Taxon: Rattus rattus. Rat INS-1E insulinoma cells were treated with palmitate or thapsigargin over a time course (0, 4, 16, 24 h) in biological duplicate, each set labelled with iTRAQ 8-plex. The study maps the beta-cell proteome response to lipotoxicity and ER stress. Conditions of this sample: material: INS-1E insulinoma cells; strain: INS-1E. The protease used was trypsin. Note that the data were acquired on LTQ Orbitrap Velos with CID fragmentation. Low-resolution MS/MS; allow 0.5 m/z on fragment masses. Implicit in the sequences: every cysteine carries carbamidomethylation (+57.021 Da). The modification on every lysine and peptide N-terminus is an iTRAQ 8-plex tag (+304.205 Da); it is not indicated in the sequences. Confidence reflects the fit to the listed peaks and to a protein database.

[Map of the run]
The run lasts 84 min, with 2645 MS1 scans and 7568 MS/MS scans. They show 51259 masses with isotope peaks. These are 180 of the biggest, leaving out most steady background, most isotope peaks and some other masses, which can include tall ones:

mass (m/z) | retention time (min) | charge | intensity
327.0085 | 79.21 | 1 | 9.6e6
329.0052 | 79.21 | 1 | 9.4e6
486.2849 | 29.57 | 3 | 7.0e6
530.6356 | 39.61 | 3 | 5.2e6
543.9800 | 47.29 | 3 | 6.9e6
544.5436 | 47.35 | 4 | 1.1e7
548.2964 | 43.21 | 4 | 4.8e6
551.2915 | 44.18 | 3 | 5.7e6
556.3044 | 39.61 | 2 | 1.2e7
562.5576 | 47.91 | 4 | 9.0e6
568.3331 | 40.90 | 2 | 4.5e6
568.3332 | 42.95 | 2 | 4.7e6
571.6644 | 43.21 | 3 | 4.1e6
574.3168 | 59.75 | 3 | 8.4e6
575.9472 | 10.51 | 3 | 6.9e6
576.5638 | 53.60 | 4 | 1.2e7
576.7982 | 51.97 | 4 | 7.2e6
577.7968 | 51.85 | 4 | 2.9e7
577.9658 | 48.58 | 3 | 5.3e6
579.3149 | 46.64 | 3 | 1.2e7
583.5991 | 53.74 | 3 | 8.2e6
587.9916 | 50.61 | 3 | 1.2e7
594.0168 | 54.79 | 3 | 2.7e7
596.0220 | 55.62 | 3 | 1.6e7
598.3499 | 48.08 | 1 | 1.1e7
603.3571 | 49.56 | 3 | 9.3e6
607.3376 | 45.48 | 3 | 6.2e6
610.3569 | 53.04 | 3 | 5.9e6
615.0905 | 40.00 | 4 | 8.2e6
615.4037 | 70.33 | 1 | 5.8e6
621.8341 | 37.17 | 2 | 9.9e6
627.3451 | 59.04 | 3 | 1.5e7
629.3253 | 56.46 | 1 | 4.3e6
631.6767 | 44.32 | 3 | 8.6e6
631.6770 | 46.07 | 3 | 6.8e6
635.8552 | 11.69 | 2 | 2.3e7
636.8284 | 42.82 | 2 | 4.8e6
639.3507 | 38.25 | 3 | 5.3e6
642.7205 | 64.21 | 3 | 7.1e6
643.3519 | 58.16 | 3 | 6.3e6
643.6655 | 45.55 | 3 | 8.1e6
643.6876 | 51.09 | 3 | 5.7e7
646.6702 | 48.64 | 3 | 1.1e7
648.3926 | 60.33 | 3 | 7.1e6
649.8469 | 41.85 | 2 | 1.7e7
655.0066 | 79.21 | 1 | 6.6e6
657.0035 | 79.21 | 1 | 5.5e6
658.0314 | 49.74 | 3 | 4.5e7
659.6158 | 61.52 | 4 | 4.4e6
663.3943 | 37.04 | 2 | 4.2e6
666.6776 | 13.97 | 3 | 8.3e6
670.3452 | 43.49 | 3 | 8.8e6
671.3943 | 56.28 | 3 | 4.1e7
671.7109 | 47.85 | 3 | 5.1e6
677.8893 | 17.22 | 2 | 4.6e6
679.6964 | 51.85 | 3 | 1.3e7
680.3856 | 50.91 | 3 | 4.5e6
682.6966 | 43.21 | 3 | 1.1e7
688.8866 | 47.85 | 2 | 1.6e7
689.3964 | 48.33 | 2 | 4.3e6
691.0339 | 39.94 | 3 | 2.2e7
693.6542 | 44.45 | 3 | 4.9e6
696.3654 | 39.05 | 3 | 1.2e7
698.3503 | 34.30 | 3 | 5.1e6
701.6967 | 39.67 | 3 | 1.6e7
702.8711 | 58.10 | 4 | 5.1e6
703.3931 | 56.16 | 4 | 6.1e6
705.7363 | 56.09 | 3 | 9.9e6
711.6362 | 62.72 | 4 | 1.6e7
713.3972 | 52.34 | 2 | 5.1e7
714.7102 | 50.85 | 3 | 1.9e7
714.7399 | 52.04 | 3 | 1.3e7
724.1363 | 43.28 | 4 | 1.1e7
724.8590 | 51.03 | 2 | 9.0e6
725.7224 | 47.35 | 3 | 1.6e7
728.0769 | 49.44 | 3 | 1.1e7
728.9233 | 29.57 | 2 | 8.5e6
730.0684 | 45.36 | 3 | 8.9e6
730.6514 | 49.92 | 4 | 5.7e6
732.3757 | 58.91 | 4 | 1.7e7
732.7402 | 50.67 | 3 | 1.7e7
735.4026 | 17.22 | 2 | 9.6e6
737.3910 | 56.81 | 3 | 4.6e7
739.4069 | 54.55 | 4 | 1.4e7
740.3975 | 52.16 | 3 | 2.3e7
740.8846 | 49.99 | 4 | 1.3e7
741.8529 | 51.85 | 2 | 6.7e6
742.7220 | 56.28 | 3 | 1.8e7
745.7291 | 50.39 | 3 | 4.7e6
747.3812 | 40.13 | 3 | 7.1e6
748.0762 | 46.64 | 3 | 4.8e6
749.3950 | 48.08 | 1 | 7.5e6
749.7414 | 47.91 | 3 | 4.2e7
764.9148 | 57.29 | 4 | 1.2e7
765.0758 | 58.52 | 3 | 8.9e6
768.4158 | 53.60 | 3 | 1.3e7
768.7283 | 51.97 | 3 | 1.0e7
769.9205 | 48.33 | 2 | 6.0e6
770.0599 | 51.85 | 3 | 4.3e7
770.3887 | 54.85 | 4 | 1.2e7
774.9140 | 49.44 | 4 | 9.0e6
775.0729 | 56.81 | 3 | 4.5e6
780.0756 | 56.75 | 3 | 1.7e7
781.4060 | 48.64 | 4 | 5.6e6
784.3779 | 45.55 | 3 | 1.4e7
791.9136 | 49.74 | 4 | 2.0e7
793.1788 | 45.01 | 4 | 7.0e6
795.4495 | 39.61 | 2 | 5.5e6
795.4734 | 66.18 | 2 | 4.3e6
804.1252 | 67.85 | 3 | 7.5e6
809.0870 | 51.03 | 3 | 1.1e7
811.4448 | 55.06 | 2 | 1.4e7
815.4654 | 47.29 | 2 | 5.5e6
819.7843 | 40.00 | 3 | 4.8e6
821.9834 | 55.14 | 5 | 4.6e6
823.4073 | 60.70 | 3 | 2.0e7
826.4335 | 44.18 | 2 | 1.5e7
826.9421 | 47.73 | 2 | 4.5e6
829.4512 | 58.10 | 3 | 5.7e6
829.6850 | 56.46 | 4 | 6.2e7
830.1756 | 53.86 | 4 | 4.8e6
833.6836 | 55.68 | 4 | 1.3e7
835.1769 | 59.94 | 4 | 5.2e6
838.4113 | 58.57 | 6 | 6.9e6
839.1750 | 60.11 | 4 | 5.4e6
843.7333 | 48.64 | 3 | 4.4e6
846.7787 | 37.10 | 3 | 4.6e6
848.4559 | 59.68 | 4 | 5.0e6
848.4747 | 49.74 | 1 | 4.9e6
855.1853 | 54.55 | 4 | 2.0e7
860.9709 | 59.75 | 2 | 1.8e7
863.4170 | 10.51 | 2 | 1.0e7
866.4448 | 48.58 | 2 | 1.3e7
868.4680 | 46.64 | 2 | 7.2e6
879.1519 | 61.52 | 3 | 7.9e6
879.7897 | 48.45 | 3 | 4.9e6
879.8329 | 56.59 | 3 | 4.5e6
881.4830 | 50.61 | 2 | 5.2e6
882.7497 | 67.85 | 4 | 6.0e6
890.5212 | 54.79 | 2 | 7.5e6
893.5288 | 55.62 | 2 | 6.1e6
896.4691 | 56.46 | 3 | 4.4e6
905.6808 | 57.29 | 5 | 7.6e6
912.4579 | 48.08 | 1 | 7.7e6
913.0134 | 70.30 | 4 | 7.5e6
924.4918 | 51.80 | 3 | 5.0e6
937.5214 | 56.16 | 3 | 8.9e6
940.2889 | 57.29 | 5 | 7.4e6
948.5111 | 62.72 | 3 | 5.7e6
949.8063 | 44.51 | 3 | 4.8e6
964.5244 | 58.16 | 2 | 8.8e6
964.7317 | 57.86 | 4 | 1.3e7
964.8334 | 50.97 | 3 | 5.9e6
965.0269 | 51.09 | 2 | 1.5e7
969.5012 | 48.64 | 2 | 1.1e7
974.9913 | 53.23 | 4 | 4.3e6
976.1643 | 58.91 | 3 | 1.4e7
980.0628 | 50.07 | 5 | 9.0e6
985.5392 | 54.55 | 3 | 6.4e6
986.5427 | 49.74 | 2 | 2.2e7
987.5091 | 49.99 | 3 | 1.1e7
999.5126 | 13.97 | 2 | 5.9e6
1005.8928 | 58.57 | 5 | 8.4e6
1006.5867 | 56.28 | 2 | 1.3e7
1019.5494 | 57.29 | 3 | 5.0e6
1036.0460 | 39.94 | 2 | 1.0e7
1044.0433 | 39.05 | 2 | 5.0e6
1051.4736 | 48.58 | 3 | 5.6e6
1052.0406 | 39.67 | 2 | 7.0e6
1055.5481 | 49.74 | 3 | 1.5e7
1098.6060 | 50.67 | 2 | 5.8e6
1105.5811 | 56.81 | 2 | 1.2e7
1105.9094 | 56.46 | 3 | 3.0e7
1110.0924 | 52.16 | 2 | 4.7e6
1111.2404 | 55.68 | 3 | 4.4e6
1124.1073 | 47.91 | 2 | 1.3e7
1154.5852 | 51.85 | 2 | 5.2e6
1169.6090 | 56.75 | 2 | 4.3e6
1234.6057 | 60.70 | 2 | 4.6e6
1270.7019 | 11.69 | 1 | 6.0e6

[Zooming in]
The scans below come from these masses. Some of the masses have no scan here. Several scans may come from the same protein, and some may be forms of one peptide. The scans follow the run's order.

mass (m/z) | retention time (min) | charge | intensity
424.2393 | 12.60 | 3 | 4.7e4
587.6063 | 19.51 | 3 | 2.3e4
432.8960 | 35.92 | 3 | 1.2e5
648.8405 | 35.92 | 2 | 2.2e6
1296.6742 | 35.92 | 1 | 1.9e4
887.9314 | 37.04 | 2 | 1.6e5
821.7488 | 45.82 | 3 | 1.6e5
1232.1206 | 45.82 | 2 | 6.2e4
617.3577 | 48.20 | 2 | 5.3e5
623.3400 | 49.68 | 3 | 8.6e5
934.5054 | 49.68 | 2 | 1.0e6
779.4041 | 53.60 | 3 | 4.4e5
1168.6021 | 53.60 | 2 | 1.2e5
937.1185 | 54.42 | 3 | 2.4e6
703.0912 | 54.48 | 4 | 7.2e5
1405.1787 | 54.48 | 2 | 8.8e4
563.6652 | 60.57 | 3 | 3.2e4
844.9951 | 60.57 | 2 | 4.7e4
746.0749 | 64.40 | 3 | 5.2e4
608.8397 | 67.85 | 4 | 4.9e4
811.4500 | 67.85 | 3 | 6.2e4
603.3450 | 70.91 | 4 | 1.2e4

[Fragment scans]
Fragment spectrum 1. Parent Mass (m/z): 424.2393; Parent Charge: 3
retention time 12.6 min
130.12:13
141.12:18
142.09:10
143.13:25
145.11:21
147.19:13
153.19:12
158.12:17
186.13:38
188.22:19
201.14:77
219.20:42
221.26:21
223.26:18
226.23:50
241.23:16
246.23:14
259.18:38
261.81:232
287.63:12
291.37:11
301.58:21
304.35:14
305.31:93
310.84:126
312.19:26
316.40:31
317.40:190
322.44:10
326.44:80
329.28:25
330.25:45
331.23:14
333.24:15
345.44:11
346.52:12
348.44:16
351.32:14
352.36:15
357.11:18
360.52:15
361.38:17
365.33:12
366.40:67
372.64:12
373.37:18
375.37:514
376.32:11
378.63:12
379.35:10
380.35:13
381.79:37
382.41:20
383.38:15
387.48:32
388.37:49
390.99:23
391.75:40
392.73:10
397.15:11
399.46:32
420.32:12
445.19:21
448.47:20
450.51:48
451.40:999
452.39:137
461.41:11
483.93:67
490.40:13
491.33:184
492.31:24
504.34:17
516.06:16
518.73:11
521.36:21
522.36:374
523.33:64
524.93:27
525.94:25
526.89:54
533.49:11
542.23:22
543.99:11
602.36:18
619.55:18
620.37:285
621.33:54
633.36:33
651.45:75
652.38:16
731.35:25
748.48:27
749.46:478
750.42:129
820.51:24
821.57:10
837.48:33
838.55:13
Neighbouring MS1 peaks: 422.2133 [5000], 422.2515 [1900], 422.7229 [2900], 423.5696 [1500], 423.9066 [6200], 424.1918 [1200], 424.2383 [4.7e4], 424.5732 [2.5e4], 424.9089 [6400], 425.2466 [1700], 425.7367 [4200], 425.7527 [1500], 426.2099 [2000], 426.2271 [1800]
Fragment annotation:
y4	522.36
y4^2+	261.81
y6^2+	391.75
b4	749.46
y3 or b4^2+	375.37
y4 iso1	523.33
b4 iso1	750.42
Matches:
  ALYPFEAR - 0.45

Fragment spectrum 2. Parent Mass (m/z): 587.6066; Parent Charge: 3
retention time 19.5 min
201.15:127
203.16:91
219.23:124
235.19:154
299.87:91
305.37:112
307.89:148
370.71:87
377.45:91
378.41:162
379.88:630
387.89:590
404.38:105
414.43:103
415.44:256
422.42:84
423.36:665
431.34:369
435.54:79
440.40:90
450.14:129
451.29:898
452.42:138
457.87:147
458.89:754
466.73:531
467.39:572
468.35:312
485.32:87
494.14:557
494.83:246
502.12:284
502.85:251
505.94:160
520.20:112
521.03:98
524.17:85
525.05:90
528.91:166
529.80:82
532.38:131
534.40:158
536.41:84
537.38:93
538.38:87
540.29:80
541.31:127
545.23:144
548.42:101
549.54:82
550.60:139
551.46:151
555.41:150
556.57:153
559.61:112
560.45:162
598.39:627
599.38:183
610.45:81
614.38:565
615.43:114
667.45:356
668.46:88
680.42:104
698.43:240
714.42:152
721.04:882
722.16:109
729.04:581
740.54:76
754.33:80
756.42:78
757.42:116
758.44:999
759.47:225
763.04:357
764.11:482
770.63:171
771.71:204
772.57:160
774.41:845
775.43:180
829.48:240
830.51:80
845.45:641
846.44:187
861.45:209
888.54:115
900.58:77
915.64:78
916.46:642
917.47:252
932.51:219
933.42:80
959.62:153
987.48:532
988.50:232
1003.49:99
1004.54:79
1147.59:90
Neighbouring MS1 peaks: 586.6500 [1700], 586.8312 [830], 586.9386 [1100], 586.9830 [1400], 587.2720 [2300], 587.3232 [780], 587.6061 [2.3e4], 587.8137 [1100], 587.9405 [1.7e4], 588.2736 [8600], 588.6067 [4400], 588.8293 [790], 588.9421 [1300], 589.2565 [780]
Fragment annotation: none made
Matches: none found

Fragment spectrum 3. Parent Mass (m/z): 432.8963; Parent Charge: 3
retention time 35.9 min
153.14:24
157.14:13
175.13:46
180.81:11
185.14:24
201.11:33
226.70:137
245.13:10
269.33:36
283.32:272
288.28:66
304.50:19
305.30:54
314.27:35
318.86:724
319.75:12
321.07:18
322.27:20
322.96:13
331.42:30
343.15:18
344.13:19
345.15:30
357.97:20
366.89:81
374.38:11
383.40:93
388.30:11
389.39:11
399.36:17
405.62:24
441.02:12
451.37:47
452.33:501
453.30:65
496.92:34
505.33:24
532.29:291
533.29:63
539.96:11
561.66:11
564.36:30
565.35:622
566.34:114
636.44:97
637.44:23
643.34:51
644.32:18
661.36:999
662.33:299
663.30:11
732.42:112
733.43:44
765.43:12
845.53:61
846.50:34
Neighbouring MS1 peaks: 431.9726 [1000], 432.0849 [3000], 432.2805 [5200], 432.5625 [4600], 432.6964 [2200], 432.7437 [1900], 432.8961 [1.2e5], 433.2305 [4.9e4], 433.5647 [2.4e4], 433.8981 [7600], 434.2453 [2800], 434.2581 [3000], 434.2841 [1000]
Fragment annotation:
y1	175.13
y2	288.28
y4	532.29
y5	661.36
y5^2+	331.42
y6	732.42
y6^2+	366.89
y7	845.53
b1	452.33
b1^2+	226.70
b2	565.35
b2^2+	283.32
b3	636.44
b3^2+	318.86
b4	765.43
b4^2+	383.40
b6^2+	505.33
y5-H2O	643.34
b1 iso1	453.30
y4 iso1	533.29
b2 iso1	566.34
b3 iso1	637.44
y5-H2O iso1	644.32
y5 iso1	662.33
y6 iso1	733.43
y7 iso1	846.50
Matches:
  M(+15.99)LAEDELR - 0.99

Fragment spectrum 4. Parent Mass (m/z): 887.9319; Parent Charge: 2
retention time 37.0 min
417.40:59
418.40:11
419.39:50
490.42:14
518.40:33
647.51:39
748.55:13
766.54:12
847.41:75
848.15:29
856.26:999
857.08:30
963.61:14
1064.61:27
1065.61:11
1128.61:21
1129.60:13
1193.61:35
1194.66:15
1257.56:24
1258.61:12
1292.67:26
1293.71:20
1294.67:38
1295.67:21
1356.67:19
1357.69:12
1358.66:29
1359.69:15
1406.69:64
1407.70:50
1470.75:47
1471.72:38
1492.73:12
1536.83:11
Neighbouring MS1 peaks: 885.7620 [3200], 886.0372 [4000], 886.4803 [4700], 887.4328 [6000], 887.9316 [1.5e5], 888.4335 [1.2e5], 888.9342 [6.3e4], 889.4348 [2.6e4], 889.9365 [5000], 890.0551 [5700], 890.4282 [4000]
Fragment annotation:
y3	417.40
y9	1128.61
y10	1257.56
b1	419.39
b2	518.40
b3	647.51
b9	1358.66
b10	1471.72
a2	490.42
y3 iso1	418.40
y9 iso1	1129.60
y10 iso1	1258.61
b9 iso1	1359.69
Matches:
  NVETM(+15.99)NYADIER - 0.90

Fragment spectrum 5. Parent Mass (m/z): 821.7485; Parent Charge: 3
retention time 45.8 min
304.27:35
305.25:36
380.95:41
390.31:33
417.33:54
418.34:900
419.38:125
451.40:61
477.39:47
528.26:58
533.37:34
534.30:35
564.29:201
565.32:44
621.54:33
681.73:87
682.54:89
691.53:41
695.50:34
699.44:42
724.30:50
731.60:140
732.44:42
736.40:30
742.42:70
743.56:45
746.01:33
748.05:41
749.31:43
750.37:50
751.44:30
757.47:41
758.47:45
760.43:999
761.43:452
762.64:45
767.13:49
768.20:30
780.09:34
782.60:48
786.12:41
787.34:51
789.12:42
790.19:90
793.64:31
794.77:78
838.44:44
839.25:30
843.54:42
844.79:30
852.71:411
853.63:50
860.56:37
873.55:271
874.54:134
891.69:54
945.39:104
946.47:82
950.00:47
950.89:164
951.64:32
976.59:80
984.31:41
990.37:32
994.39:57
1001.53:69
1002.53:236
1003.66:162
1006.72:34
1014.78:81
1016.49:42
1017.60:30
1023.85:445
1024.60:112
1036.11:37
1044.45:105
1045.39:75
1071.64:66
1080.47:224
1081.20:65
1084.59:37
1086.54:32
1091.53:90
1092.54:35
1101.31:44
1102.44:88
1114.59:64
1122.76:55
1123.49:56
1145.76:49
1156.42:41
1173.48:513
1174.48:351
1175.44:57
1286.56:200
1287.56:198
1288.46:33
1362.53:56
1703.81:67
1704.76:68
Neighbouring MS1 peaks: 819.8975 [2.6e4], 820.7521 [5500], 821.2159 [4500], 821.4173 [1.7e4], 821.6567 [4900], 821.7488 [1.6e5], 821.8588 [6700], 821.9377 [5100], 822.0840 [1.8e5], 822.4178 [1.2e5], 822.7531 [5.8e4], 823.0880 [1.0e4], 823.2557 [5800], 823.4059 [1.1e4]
Fragment annotation:
y4	477.39
y5	564.29
y7	760.43
y8	873.55
y9	1002.53
y18^2+	1023.85
b1	418.34
b5	843.54
b7	1086.54
b9^2+	681.73
b10^2+	731.60
b12	1703.81
b12^2+	852.71
b14^2+	950.89
b16^2+	1044.45
y7-H2O	742.42
y10-NH3	1084.59
y18-H2O^2+	1014.78
a1	390.31
b1 iso1	419.38
y5 iso1	565.32
y7 iso1	761.43
y8 iso1	874.54
y9 iso1	1003.66
b12 iso1	1704.76
Matches:
  IPAQENEM(+15.99)EVELPVSTNSR - 0.99

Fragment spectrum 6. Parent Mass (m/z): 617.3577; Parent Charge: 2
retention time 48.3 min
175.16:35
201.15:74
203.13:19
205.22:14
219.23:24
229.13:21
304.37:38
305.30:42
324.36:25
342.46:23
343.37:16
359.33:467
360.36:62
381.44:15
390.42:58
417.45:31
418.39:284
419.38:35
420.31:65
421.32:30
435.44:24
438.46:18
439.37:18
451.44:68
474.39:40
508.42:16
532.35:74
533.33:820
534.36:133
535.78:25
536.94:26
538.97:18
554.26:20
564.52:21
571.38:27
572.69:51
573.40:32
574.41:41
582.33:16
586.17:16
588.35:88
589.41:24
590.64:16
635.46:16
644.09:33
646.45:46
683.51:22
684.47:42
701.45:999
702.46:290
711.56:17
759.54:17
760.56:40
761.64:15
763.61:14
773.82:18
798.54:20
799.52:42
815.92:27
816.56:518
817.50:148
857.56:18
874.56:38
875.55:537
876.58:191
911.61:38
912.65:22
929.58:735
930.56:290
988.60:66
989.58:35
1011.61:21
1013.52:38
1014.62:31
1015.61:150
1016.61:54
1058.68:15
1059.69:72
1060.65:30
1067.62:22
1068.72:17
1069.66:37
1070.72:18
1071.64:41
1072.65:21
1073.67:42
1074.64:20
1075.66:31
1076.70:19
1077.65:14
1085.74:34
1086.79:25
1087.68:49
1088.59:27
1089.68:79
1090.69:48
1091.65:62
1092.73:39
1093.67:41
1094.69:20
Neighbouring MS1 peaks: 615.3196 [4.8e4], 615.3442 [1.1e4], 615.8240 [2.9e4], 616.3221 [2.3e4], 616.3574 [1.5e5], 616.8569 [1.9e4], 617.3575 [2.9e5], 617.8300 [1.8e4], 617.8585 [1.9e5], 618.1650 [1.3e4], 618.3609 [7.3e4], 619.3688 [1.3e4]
Fragment annotation:
y1	175.16
y3	359.33
y4	474.39
y5	588.35
y6	701.45
y7	816.56
b1	418.39
b2	533.33
b3	646.45
b4	760.56
b5	875.55
b6	988.60
b7	1059.69
y5-NH3	571.38
y6-H2O	683.51
y6-NH3	684.47
y7-H2O	798.54
y7-NH3	799.52
a1	390.42
y3 iso1	360.36
b1 iso1	419.38
b2 iso1	534.36
y5 iso1	589.41
y6 iso1	702.46
b4 iso1	761.64
y7 iso1	817.50
b5 iso1	876.58
b6 iso1	989.58
b7 iso1	1060.65
Matches:
  LDLNDLAR - 0.99

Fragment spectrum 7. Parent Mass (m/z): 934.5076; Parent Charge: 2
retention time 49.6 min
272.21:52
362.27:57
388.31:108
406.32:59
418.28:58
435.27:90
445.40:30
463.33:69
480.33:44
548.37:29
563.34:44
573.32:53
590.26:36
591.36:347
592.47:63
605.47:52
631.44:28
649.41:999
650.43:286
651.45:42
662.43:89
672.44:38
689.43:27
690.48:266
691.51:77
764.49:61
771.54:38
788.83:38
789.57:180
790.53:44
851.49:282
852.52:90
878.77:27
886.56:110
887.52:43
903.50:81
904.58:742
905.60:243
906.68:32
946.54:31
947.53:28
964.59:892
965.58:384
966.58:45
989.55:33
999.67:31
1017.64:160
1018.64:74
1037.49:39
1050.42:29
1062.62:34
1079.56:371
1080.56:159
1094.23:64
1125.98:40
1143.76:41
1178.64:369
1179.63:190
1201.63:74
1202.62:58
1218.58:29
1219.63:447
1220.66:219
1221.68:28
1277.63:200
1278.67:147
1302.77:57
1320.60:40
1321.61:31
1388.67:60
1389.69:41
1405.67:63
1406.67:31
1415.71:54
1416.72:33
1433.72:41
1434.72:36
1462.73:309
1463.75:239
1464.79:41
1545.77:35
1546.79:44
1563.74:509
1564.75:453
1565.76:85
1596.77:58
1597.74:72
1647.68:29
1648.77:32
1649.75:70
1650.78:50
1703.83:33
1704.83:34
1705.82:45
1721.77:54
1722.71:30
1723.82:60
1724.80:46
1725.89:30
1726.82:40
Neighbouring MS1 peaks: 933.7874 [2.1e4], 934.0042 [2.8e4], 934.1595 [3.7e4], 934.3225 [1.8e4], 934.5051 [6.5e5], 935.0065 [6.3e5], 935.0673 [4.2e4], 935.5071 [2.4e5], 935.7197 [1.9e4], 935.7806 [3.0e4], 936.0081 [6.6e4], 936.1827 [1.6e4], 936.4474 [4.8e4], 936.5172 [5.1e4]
Fragment annotation:
y2	272.21
y3	435.27
y4	548.37
y5	649.41
y6	764.49
y7	851.49
y8	964.59
y9	1079.56
y10	1178.64
y11	1277.63
y13	1462.73
b1	406.32
b2	463.33
b3	591.36
b4	690.48
b5	789.57
b6	904.58
b7	1017.64
b9	1219.63
b10	1320.60
b11	1433.72
b12	1596.77
y3-NH3	418.28
y5-H2O	631.44
y8-H2O	946.54
y9-NH3	1062.62
y12-NH3	1388.67
b2-H2O	445.40
b3-H2O	573.32
b4-H2O	672.44
b5-H2O	771.54
b6-H2O	886.56
b7-H2O	999.67
b9-H2O	1201.63
b10-H2O	1302.77
b11-H2O	1415.71
a3	563.34
a4	662.43
b3 iso1	592.47
y5 iso1	650.43
b4 iso1	691.51
b5 iso1	790.53
y7 iso1	852.52
b6 iso1	905.60
y8 iso1	965.58
b7 iso1	1018.64
y9 iso1	1080.56
y10 iso1	1179.63
b9 iso1	1220.66
y11 iso1	1278.67
b10 iso1	1321.61
y12-NH3 iso1	1389.69
b11 iso1	1434.72
y13 iso1	1463.75
Matches:
  TGQVVDISDTIYPR - 0.99

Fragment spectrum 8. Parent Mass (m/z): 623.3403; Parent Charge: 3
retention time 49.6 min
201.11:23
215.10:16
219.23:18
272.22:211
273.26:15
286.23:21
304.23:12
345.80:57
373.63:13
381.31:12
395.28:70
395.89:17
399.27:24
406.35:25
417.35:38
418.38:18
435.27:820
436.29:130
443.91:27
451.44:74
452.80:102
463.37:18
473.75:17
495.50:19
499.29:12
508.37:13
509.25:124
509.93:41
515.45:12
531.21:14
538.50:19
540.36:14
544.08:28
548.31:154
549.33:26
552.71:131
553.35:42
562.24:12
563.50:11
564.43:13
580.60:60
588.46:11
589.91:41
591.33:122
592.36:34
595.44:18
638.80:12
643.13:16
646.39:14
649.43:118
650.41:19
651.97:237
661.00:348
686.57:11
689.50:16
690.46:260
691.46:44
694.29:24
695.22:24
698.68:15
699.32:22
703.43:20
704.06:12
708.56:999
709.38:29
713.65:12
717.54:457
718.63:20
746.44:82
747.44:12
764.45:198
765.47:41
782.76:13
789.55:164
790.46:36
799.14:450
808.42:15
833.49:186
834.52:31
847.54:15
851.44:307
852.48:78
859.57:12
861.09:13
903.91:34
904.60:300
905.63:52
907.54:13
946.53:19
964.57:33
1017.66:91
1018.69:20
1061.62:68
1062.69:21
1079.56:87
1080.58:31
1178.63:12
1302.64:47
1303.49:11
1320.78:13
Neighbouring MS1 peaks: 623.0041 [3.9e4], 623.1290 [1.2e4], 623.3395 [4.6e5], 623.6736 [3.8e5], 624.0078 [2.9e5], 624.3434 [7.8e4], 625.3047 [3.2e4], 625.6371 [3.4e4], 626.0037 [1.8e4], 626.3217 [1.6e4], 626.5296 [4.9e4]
Same neutral mass as scan 7, at another charge and at about the same time. Recurring here: that scan's y2, y3, y4, y5, y6, y7, y8 and y9.
Fragment annotation:
y2	272.22
y3	435.27
y4	548.31
y5	649.43
y6	764.45
y7	851.44
y8	964.57
y9	1079.56
y10^2+	589.91
y12^2+	703.43
b1	406.35
b3	591.33
b4	690.46
b5	789.55
b6	904.60
b6^2+	452.80
b7	1017.66
b7^2+	509.25
b8^2+	552.71
b10^2+	661.00
b11^2+	717.54
b12^2+	799.14
y6-H2O	746.44
y7-H2O	833.49
y9-H2O	1061.62
b10-H2O	1302.64
b10-H2O^2+	651.97
b11-H2O^2+	708.56
y3 iso1	436.29
y4 iso1	549.33
b3 iso1	592.36
y5 iso1	650.41
b4 iso1	691.46
y6-H2O iso1	747.44
y6 iso1	765.47
b5 iso1	790.46
y7-H2O iso1	834.52
y7 iso1	852.48
b6 iso1	905.63
b7 iso1	1018.69
y9-H2O iso1	1062.69
y9 iso1	1080.58
b10-H2O iso1	1303.49
Matches:
  TGQVVDISDTIYPR - 0.99

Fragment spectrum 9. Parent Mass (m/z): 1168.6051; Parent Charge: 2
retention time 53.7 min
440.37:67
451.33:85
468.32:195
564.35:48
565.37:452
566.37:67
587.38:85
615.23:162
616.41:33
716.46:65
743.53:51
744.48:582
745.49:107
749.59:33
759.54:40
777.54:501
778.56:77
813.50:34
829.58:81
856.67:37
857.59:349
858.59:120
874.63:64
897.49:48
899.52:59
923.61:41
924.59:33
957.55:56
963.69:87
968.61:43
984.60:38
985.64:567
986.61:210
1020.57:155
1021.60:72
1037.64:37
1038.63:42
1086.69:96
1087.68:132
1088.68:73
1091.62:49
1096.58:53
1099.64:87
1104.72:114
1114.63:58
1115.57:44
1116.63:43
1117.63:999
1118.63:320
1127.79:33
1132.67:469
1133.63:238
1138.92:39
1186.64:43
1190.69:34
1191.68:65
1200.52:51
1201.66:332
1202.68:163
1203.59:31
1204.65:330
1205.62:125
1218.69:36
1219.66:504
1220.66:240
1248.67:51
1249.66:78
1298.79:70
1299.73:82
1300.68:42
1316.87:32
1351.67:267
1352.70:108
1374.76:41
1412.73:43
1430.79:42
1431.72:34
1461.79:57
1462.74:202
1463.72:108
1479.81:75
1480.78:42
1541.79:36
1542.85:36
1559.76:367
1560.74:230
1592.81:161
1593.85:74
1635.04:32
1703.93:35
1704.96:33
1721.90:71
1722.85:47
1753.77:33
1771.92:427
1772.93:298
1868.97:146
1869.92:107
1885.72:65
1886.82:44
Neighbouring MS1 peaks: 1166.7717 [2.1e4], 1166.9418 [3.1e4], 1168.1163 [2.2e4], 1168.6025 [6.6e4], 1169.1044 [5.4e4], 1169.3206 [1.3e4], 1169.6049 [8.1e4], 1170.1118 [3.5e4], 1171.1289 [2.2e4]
Fragment annotation:
y1	451.33
y3	565.37
y5	777.54
y7	963.69
y8	1020.57
y9	1117.63
y10	1204.65
y11	1351.67
y12	1479.81
y13	1592.81
y14	1721.90
y15	1868.97
b1	468.32
b2	615.23
b3	744.48
b4	857.59
b5	985.64
b6	1132.67
b7	1219.66
b8	1316.87
b10	1430.79
b11	1559.76
b13	1771.92
y5-H2O	759.54
y9-H2O	1099.64
y10-H2O	1186.64
y12-H2O	1461.79
y12-NH3	1462.74
y14-H2O	1703.93
b5-NH3	968.61
b6-H2O	1114.63
b7-H2O	1201.66
b8-H2O	1298.79
b8-NH3	1299.73
b10-H2O	1412.73
b11-H2O	1541.79
a1	440.37
a2	587.38
a3	716.46
a4	829.58
a5	957.55
a6	1104.72
a7	1191.68
y3 iso1	566.37
b2 iso1	616.41
b3 iso1	745.49
y5 iso1	778.56
b4 iso1	858.59
b5 iso1	986.61
y8 iso1	1021.60
y9 iso1	1118.63
b6 iso1	1133.63
y10 iso1	1205.62
b7 iso1	1220.66
b8-NH3 iso1	1300.68
y11 iso1	1352.70
b10 iso1	1431.72
y12-NH3 iso1	1463.72
y12 iso1	1480.78
b11 iso1	1560.74
y13 iso1	1593.85
y14 iso1	1722.85
b13 iso1	1772.93
y15 iso1	1869.92
Matches:
  YFEIQFSPGGEPDGGK - 0.99

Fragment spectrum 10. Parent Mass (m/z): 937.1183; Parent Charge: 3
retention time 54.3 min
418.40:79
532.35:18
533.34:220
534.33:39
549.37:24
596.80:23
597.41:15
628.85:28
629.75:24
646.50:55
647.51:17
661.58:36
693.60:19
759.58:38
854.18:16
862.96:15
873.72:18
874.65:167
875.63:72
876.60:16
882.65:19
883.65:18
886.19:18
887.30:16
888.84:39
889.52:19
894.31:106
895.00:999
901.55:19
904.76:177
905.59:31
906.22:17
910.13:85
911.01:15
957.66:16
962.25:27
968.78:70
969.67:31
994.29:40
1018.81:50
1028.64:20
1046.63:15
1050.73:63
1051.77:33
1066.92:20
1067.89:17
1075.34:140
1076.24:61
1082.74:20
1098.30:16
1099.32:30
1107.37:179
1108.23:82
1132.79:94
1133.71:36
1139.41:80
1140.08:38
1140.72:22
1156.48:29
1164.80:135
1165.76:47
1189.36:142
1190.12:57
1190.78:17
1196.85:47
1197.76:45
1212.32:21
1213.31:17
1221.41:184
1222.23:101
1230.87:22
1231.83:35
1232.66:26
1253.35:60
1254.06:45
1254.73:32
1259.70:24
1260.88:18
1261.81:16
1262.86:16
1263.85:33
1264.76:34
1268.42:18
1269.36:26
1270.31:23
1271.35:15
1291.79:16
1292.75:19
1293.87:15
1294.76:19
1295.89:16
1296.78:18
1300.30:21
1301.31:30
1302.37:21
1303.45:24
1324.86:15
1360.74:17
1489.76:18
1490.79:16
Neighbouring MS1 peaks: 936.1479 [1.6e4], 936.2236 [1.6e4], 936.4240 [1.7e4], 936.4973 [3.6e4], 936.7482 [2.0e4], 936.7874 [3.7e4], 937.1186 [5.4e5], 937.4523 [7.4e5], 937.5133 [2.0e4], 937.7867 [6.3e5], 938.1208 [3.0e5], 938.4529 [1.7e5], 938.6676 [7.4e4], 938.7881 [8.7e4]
Fragment annotation:
y16^2+	968.78
y19^2+	1139.41
y20^2+	1196.85
b1	418.40
b2	533.34
b3	646.50
b4	759.58
b5	874.65
b9	1231.83
b2 iso1	534.33
b3 iso1	647.51
b5 iso1	875.63
b9 iso1	1232.66
Matches:
  LDILDTAGQEEFGAM(+15.99)REQYM(+15.99)R - 0.99

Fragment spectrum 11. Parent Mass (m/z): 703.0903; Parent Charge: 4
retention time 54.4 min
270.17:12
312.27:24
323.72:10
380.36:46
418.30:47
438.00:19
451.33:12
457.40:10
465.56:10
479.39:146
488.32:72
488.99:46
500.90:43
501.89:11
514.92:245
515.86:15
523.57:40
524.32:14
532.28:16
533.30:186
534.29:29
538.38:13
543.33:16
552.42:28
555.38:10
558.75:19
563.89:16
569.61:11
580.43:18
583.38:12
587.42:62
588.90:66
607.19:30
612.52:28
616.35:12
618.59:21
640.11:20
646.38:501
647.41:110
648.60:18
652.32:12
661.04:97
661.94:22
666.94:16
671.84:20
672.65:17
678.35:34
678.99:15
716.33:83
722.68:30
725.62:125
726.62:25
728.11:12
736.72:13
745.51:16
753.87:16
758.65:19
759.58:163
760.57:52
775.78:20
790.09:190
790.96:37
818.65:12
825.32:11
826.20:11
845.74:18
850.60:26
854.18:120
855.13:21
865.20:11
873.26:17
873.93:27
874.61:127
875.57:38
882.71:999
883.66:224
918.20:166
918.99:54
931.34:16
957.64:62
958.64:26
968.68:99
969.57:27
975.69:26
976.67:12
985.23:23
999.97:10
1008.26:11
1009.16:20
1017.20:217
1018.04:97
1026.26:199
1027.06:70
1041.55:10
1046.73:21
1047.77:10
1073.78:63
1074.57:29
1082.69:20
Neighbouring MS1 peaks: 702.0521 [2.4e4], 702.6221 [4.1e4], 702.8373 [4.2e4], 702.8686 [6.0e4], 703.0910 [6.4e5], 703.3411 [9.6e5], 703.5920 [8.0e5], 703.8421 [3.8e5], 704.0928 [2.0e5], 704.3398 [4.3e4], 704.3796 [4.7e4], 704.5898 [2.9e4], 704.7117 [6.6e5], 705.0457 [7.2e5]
Same neutral mass as scan 10, at another charge and at about the same time. Recurring here: that scan's b1, b2, b3, b4, b5 and y16^2+.
Fragment annotation:
y10^2+	661.04
y11^2+	725.62
y12^2+	790.09
y13^2+	854.18
y14^2+	882.71
y15^2+	918.20
y16^2+	968.68
b1	418.30
b2	533.30
b3	646.38
b4	759.58
b5	874.61
b6	975.69
b7	1046.73
y17-H2O^2+	1017.20
b6-H2O	957.64
y11-H2O^2+ or y18-H2O^3+	716.33
y17^2+ or b16-NH3^2+	1026.26
b2 iso1	534.29
b3 iso1	647.41
b4 iso1	760.57
b5 iso1	875.57
b6-H2O iso1	958.64
b6 iso1	976.67
b7 iso1	1047.77
Matches:
  LDILDTAGQEEFGAM(+15.99)REQYM(+15.99)R - 0.99

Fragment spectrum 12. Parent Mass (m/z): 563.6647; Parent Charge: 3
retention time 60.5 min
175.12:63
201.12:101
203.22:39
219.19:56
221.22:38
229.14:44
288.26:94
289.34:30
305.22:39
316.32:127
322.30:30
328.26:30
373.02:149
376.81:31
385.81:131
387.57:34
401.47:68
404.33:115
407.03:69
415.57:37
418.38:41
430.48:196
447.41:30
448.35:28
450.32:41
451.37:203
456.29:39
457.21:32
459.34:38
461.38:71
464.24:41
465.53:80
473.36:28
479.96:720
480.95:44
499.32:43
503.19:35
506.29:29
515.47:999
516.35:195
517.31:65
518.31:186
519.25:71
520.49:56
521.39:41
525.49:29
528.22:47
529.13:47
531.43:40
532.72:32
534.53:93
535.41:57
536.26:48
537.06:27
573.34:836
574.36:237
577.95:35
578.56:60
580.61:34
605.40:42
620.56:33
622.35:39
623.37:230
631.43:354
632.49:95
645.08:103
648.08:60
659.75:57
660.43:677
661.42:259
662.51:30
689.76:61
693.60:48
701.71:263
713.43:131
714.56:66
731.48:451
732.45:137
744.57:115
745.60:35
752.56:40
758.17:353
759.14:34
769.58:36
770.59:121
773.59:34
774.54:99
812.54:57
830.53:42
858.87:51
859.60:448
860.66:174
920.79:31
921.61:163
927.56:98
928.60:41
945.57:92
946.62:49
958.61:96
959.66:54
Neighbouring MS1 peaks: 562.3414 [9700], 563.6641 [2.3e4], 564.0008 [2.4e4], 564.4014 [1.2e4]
Fragment annotation:
y1	175.12
y2	288.26
y3^2+	201.12
y4	516.35
y5	573.34
y6	660.43
y7	731.48
y8	830.53
y9	945.57
b1	404.33
b2	518.31
b3	631.43
b4	744.57
b5	859.60
b6	958.61
b6^2+	479.96
b7^2+	515.47
b10^2+	645.08
b11^2+	701.71
b12^2+	758.17
y7-H2O	713.43
y9-H2O	927.56
y4 iso1	517.31
b2 iso1	519.25
y5 iso1	574.36
b3 iso1	632.49
y6 iso1	661.42
y7-H2O iso1	714.56
y7 iso1	732.45
b4 iso1	745.60
b5 iso1	860.66
y9-H2O iso1	928.60
y9 iso1	946.62
b6 iso1	959.66
Matches:
  VNILDVASGDLIR - 0.99

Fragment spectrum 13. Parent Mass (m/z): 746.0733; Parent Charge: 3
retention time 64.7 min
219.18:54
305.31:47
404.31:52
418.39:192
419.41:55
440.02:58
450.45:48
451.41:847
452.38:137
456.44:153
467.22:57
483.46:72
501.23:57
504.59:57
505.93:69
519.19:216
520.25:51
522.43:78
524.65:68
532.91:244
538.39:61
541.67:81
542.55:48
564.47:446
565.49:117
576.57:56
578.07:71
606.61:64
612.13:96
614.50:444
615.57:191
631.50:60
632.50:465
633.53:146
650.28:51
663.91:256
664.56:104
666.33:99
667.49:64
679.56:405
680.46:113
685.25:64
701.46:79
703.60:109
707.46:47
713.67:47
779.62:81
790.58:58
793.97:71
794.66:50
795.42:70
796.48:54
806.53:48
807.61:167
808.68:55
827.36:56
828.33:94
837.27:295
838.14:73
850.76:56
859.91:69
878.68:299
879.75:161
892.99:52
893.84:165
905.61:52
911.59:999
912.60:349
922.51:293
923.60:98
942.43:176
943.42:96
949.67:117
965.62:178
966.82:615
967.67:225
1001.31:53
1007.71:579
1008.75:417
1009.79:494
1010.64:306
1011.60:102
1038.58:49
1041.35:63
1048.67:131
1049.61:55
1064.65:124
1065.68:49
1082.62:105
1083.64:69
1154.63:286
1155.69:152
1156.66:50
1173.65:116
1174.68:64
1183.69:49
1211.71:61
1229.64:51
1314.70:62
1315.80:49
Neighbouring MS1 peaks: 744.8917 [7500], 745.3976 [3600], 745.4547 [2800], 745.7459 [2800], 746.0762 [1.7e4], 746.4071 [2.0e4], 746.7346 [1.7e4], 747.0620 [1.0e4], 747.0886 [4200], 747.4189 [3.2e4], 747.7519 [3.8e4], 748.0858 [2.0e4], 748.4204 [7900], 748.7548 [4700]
Fragment annotation:
y1	451.41
y2	564.47
y3	679.56
y4	807.61
y4^2+	404.31
y5	922.51
y6	1082.62
y6^2+	541.67
y7	1229.64
b1	418.39
b3	632.50
b5	878.68
b6	1007.71
b7	1154.63
b7^2+	578.07
b8	1314.70
b10^2+	779.62
b11^2+	837.27
b12^2+	893.84
y4-NH3	790.58
y5-NH3	905.61
y6-H2O	1064.65
y6-H2O^2+	532.91
y7-H2O	1211.71
b3-H2O	614.50
a4	703.60
b1 iso1	419.41
y1 iso1	452.38
y2 iso1	565.49
b3 iso1	633.53
y3 iso1	680.46
y4 iso1	808.68
b5 iso1	879.75
y5 iso1	923.60
b6 iso1	1008.75
y6-H2O iso1	1065.68
y6 iso1	1083.64
b7 iso1	1155.69
b8 iso1	1315.80
Matches:
  LTLVFEFCDQDLK - 0.99

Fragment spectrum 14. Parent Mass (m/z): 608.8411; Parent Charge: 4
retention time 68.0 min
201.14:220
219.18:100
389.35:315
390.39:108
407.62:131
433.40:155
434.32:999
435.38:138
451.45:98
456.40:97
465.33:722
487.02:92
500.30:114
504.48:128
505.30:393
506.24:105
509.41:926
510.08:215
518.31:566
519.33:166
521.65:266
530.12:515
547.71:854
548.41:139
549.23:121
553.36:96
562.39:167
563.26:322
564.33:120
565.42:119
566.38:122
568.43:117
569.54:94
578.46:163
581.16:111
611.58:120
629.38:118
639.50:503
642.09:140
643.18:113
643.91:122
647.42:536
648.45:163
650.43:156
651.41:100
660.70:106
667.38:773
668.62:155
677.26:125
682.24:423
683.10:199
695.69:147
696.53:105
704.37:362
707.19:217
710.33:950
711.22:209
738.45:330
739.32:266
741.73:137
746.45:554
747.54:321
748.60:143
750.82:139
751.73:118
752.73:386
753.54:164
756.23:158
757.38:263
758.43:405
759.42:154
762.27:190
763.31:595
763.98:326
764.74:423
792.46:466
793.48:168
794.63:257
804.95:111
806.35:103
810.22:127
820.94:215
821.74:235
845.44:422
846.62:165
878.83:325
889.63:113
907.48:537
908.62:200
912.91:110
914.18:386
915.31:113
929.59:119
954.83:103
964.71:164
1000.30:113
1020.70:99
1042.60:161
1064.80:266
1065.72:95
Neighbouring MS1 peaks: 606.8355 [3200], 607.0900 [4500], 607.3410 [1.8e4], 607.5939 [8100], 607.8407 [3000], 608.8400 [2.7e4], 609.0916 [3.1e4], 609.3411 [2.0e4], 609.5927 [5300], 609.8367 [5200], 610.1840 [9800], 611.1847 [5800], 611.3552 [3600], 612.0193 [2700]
Fragment annotation:
y3	389.35
y4	518.31
y5	647.42
y6	746.45
y7	845.44
y8^2+	639.50
y10^2+	752.73
y11^2+	820.94
y11^3+	547.71
y12^2+	878.83
y13^2+	914.18
y14^2+	964.71
y15^2+	1000.30
y15^3+	667.38
b1	434.32
b2	505.30
b5	792.46
b7	1042.60
b9^2+	794.63
y4-H2O	500.30
y5-H2O	629.38
b8^2+ or a3	578.46
y3 iso1	390.39
b1 iso1	435.38
b2 iso1	506.24
y4 iso1	519.33
y5 iso1	648.45
y6 iso1	747.54
b5 iso1	793.48
y7 iso1	846.62
Matches:
  EATADDLIKVVEELTR with a sodium ion in place of a proton (+21.982 Da) (unlocalised) - 0.90

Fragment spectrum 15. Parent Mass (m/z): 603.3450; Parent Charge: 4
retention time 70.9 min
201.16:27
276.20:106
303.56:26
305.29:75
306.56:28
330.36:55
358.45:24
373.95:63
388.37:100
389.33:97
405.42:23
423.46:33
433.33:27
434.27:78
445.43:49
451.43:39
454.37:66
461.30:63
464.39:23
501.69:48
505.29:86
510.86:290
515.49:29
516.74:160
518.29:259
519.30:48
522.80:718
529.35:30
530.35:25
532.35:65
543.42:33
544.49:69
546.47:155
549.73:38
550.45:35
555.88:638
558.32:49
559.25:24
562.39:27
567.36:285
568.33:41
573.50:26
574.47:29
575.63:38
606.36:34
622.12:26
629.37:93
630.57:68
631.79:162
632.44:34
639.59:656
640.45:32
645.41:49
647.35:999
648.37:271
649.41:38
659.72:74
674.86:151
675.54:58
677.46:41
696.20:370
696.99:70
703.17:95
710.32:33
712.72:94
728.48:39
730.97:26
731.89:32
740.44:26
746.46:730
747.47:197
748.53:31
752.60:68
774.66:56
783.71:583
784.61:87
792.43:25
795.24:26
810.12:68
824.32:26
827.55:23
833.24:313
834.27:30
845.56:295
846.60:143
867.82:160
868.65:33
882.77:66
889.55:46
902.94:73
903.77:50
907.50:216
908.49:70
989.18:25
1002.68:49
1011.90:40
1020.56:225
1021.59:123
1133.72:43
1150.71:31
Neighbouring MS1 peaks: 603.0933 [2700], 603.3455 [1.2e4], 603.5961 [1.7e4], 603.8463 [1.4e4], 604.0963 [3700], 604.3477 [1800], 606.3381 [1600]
Relative to scan 14, the neutral mass is about 21.98 Da lighter. Shared peaks include scan 14's b5, y3, y4, y5, y6, y7, y8^2+ and y10^2+. Moved by the same mass, divided by the ion's charge: that scan's b7 to 1020.56, b9^2+ to 783.71, y11^2+ to 810.12, y12^2+ to 867.82, y15^2+ to 989.18.
Fragment annotation:
y2	276.20
y3	389.33
y4	518.29
y5	647.35
y6	746.46
y7	845.56
y8^2+	639.59
y9^2+	696.20
y10^2+	752.60
y11^2+	810.12
y12^2+	867.82
y15^2+	989.18
b1	434.27
b2	505.29
b3	606.36
b4	677.46
b5	792.43
b6	907.50
b7	1020.56
b7^2+	510.86
b8	1133.72
b8^2+	567.36
b9^2+	783.71
b10^2+	833.24
y5-H2O	629.37
y4 iso1	519.30
y5 iso1	648.37
y6 iso1	747.47
y7 iso1	846.60
b6 iso1	908.49
b7 iso1	1021.59
Matches:
  EATADDLIKVVEELTR - 0.99

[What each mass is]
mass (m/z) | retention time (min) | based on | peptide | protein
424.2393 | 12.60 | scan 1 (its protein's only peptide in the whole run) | ALYPFEAR (only a guess) | Itsn2, if the peptide is right (rests on one peptide)
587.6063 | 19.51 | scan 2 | unknown | -
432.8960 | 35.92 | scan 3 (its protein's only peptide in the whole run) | M(+15.99)LAEDELR | Arf1 (or a close relative) (rests on one peptide)
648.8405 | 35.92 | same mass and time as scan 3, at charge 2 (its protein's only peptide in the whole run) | M(+15.99)LAEDELR | Arf1 (or a close relative) (rests on one peptide)
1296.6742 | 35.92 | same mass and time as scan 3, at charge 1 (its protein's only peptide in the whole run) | M(+15.99)LAEDELR | Arf1 (or a close relative) (rests on one peptide)
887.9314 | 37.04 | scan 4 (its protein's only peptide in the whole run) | NVETM(+15.99)NYADIER | Dlst (rests on one peptide)
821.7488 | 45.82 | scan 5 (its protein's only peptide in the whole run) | IPAQENEM(+15.99)EVELPVSTNSR | Kif2c (rests on one peptide)
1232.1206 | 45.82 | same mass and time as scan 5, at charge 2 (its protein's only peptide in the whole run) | IPAQENEM(+15.99)EVELPVSTNSR | Kif2c (rests on one peptide)
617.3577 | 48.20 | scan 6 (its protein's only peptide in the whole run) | LDLNDLAR | Scgn (rests on one peptide)
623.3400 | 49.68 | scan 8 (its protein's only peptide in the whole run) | TGQVVDISDTIYPR | Xiap (rests on one peptide)
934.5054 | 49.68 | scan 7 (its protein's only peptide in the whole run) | TGQVVDISDTIYPR | Xiap (rests on one peptide)
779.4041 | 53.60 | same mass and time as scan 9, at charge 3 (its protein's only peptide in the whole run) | YFEIQFSPGGEPDGGK | Myo1e (rests on one peptide)
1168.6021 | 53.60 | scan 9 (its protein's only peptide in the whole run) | YFEIQFSPGGEPDGGK | Myo1e (rests on one peptide)
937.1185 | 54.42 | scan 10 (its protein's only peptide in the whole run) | LDILDTAGQEEFGAM(+15.99)REQYM(+15.99)R | Rras2 (rests on one peptide)
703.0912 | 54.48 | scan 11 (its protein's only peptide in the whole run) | LDILDTAGQEEFGAM(+15.99)REQYM(+15.99)R | Rras2 (rests on one peptide)
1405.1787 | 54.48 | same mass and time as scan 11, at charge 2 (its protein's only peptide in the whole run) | LDILDTAGQEEFGAM(+15.99)REQYM(+15.99)R | Rras2 (rests on one peptide)
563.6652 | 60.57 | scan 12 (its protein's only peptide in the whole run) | VNILDVASGDLIR | Tbl3 (rests on one peptide)
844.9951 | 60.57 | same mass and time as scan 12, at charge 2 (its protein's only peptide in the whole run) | VNILDVASGDLIR | Tbl3 (rests on one peptide)
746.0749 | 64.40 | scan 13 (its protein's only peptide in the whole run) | LTLVFEFCDQDLK | Cdk5 (rests on one peptide)
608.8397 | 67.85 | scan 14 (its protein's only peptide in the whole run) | EATADDLIKVVEELTR with a sodium ion in place of a proton (+21.982 Da) (unlocalised) | Ddb1 (rests on one peptide)
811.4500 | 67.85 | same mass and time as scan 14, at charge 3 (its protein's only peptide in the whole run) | EATADDLIKVVEELTR, carrying a sodium ion in place of a proton (+21.982 Da) at an undetermined site | Ddb1 (rests on one peptide)
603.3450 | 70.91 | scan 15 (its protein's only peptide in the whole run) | EATADDLIKVVEELTR | Ddb1 (rests on one peptide)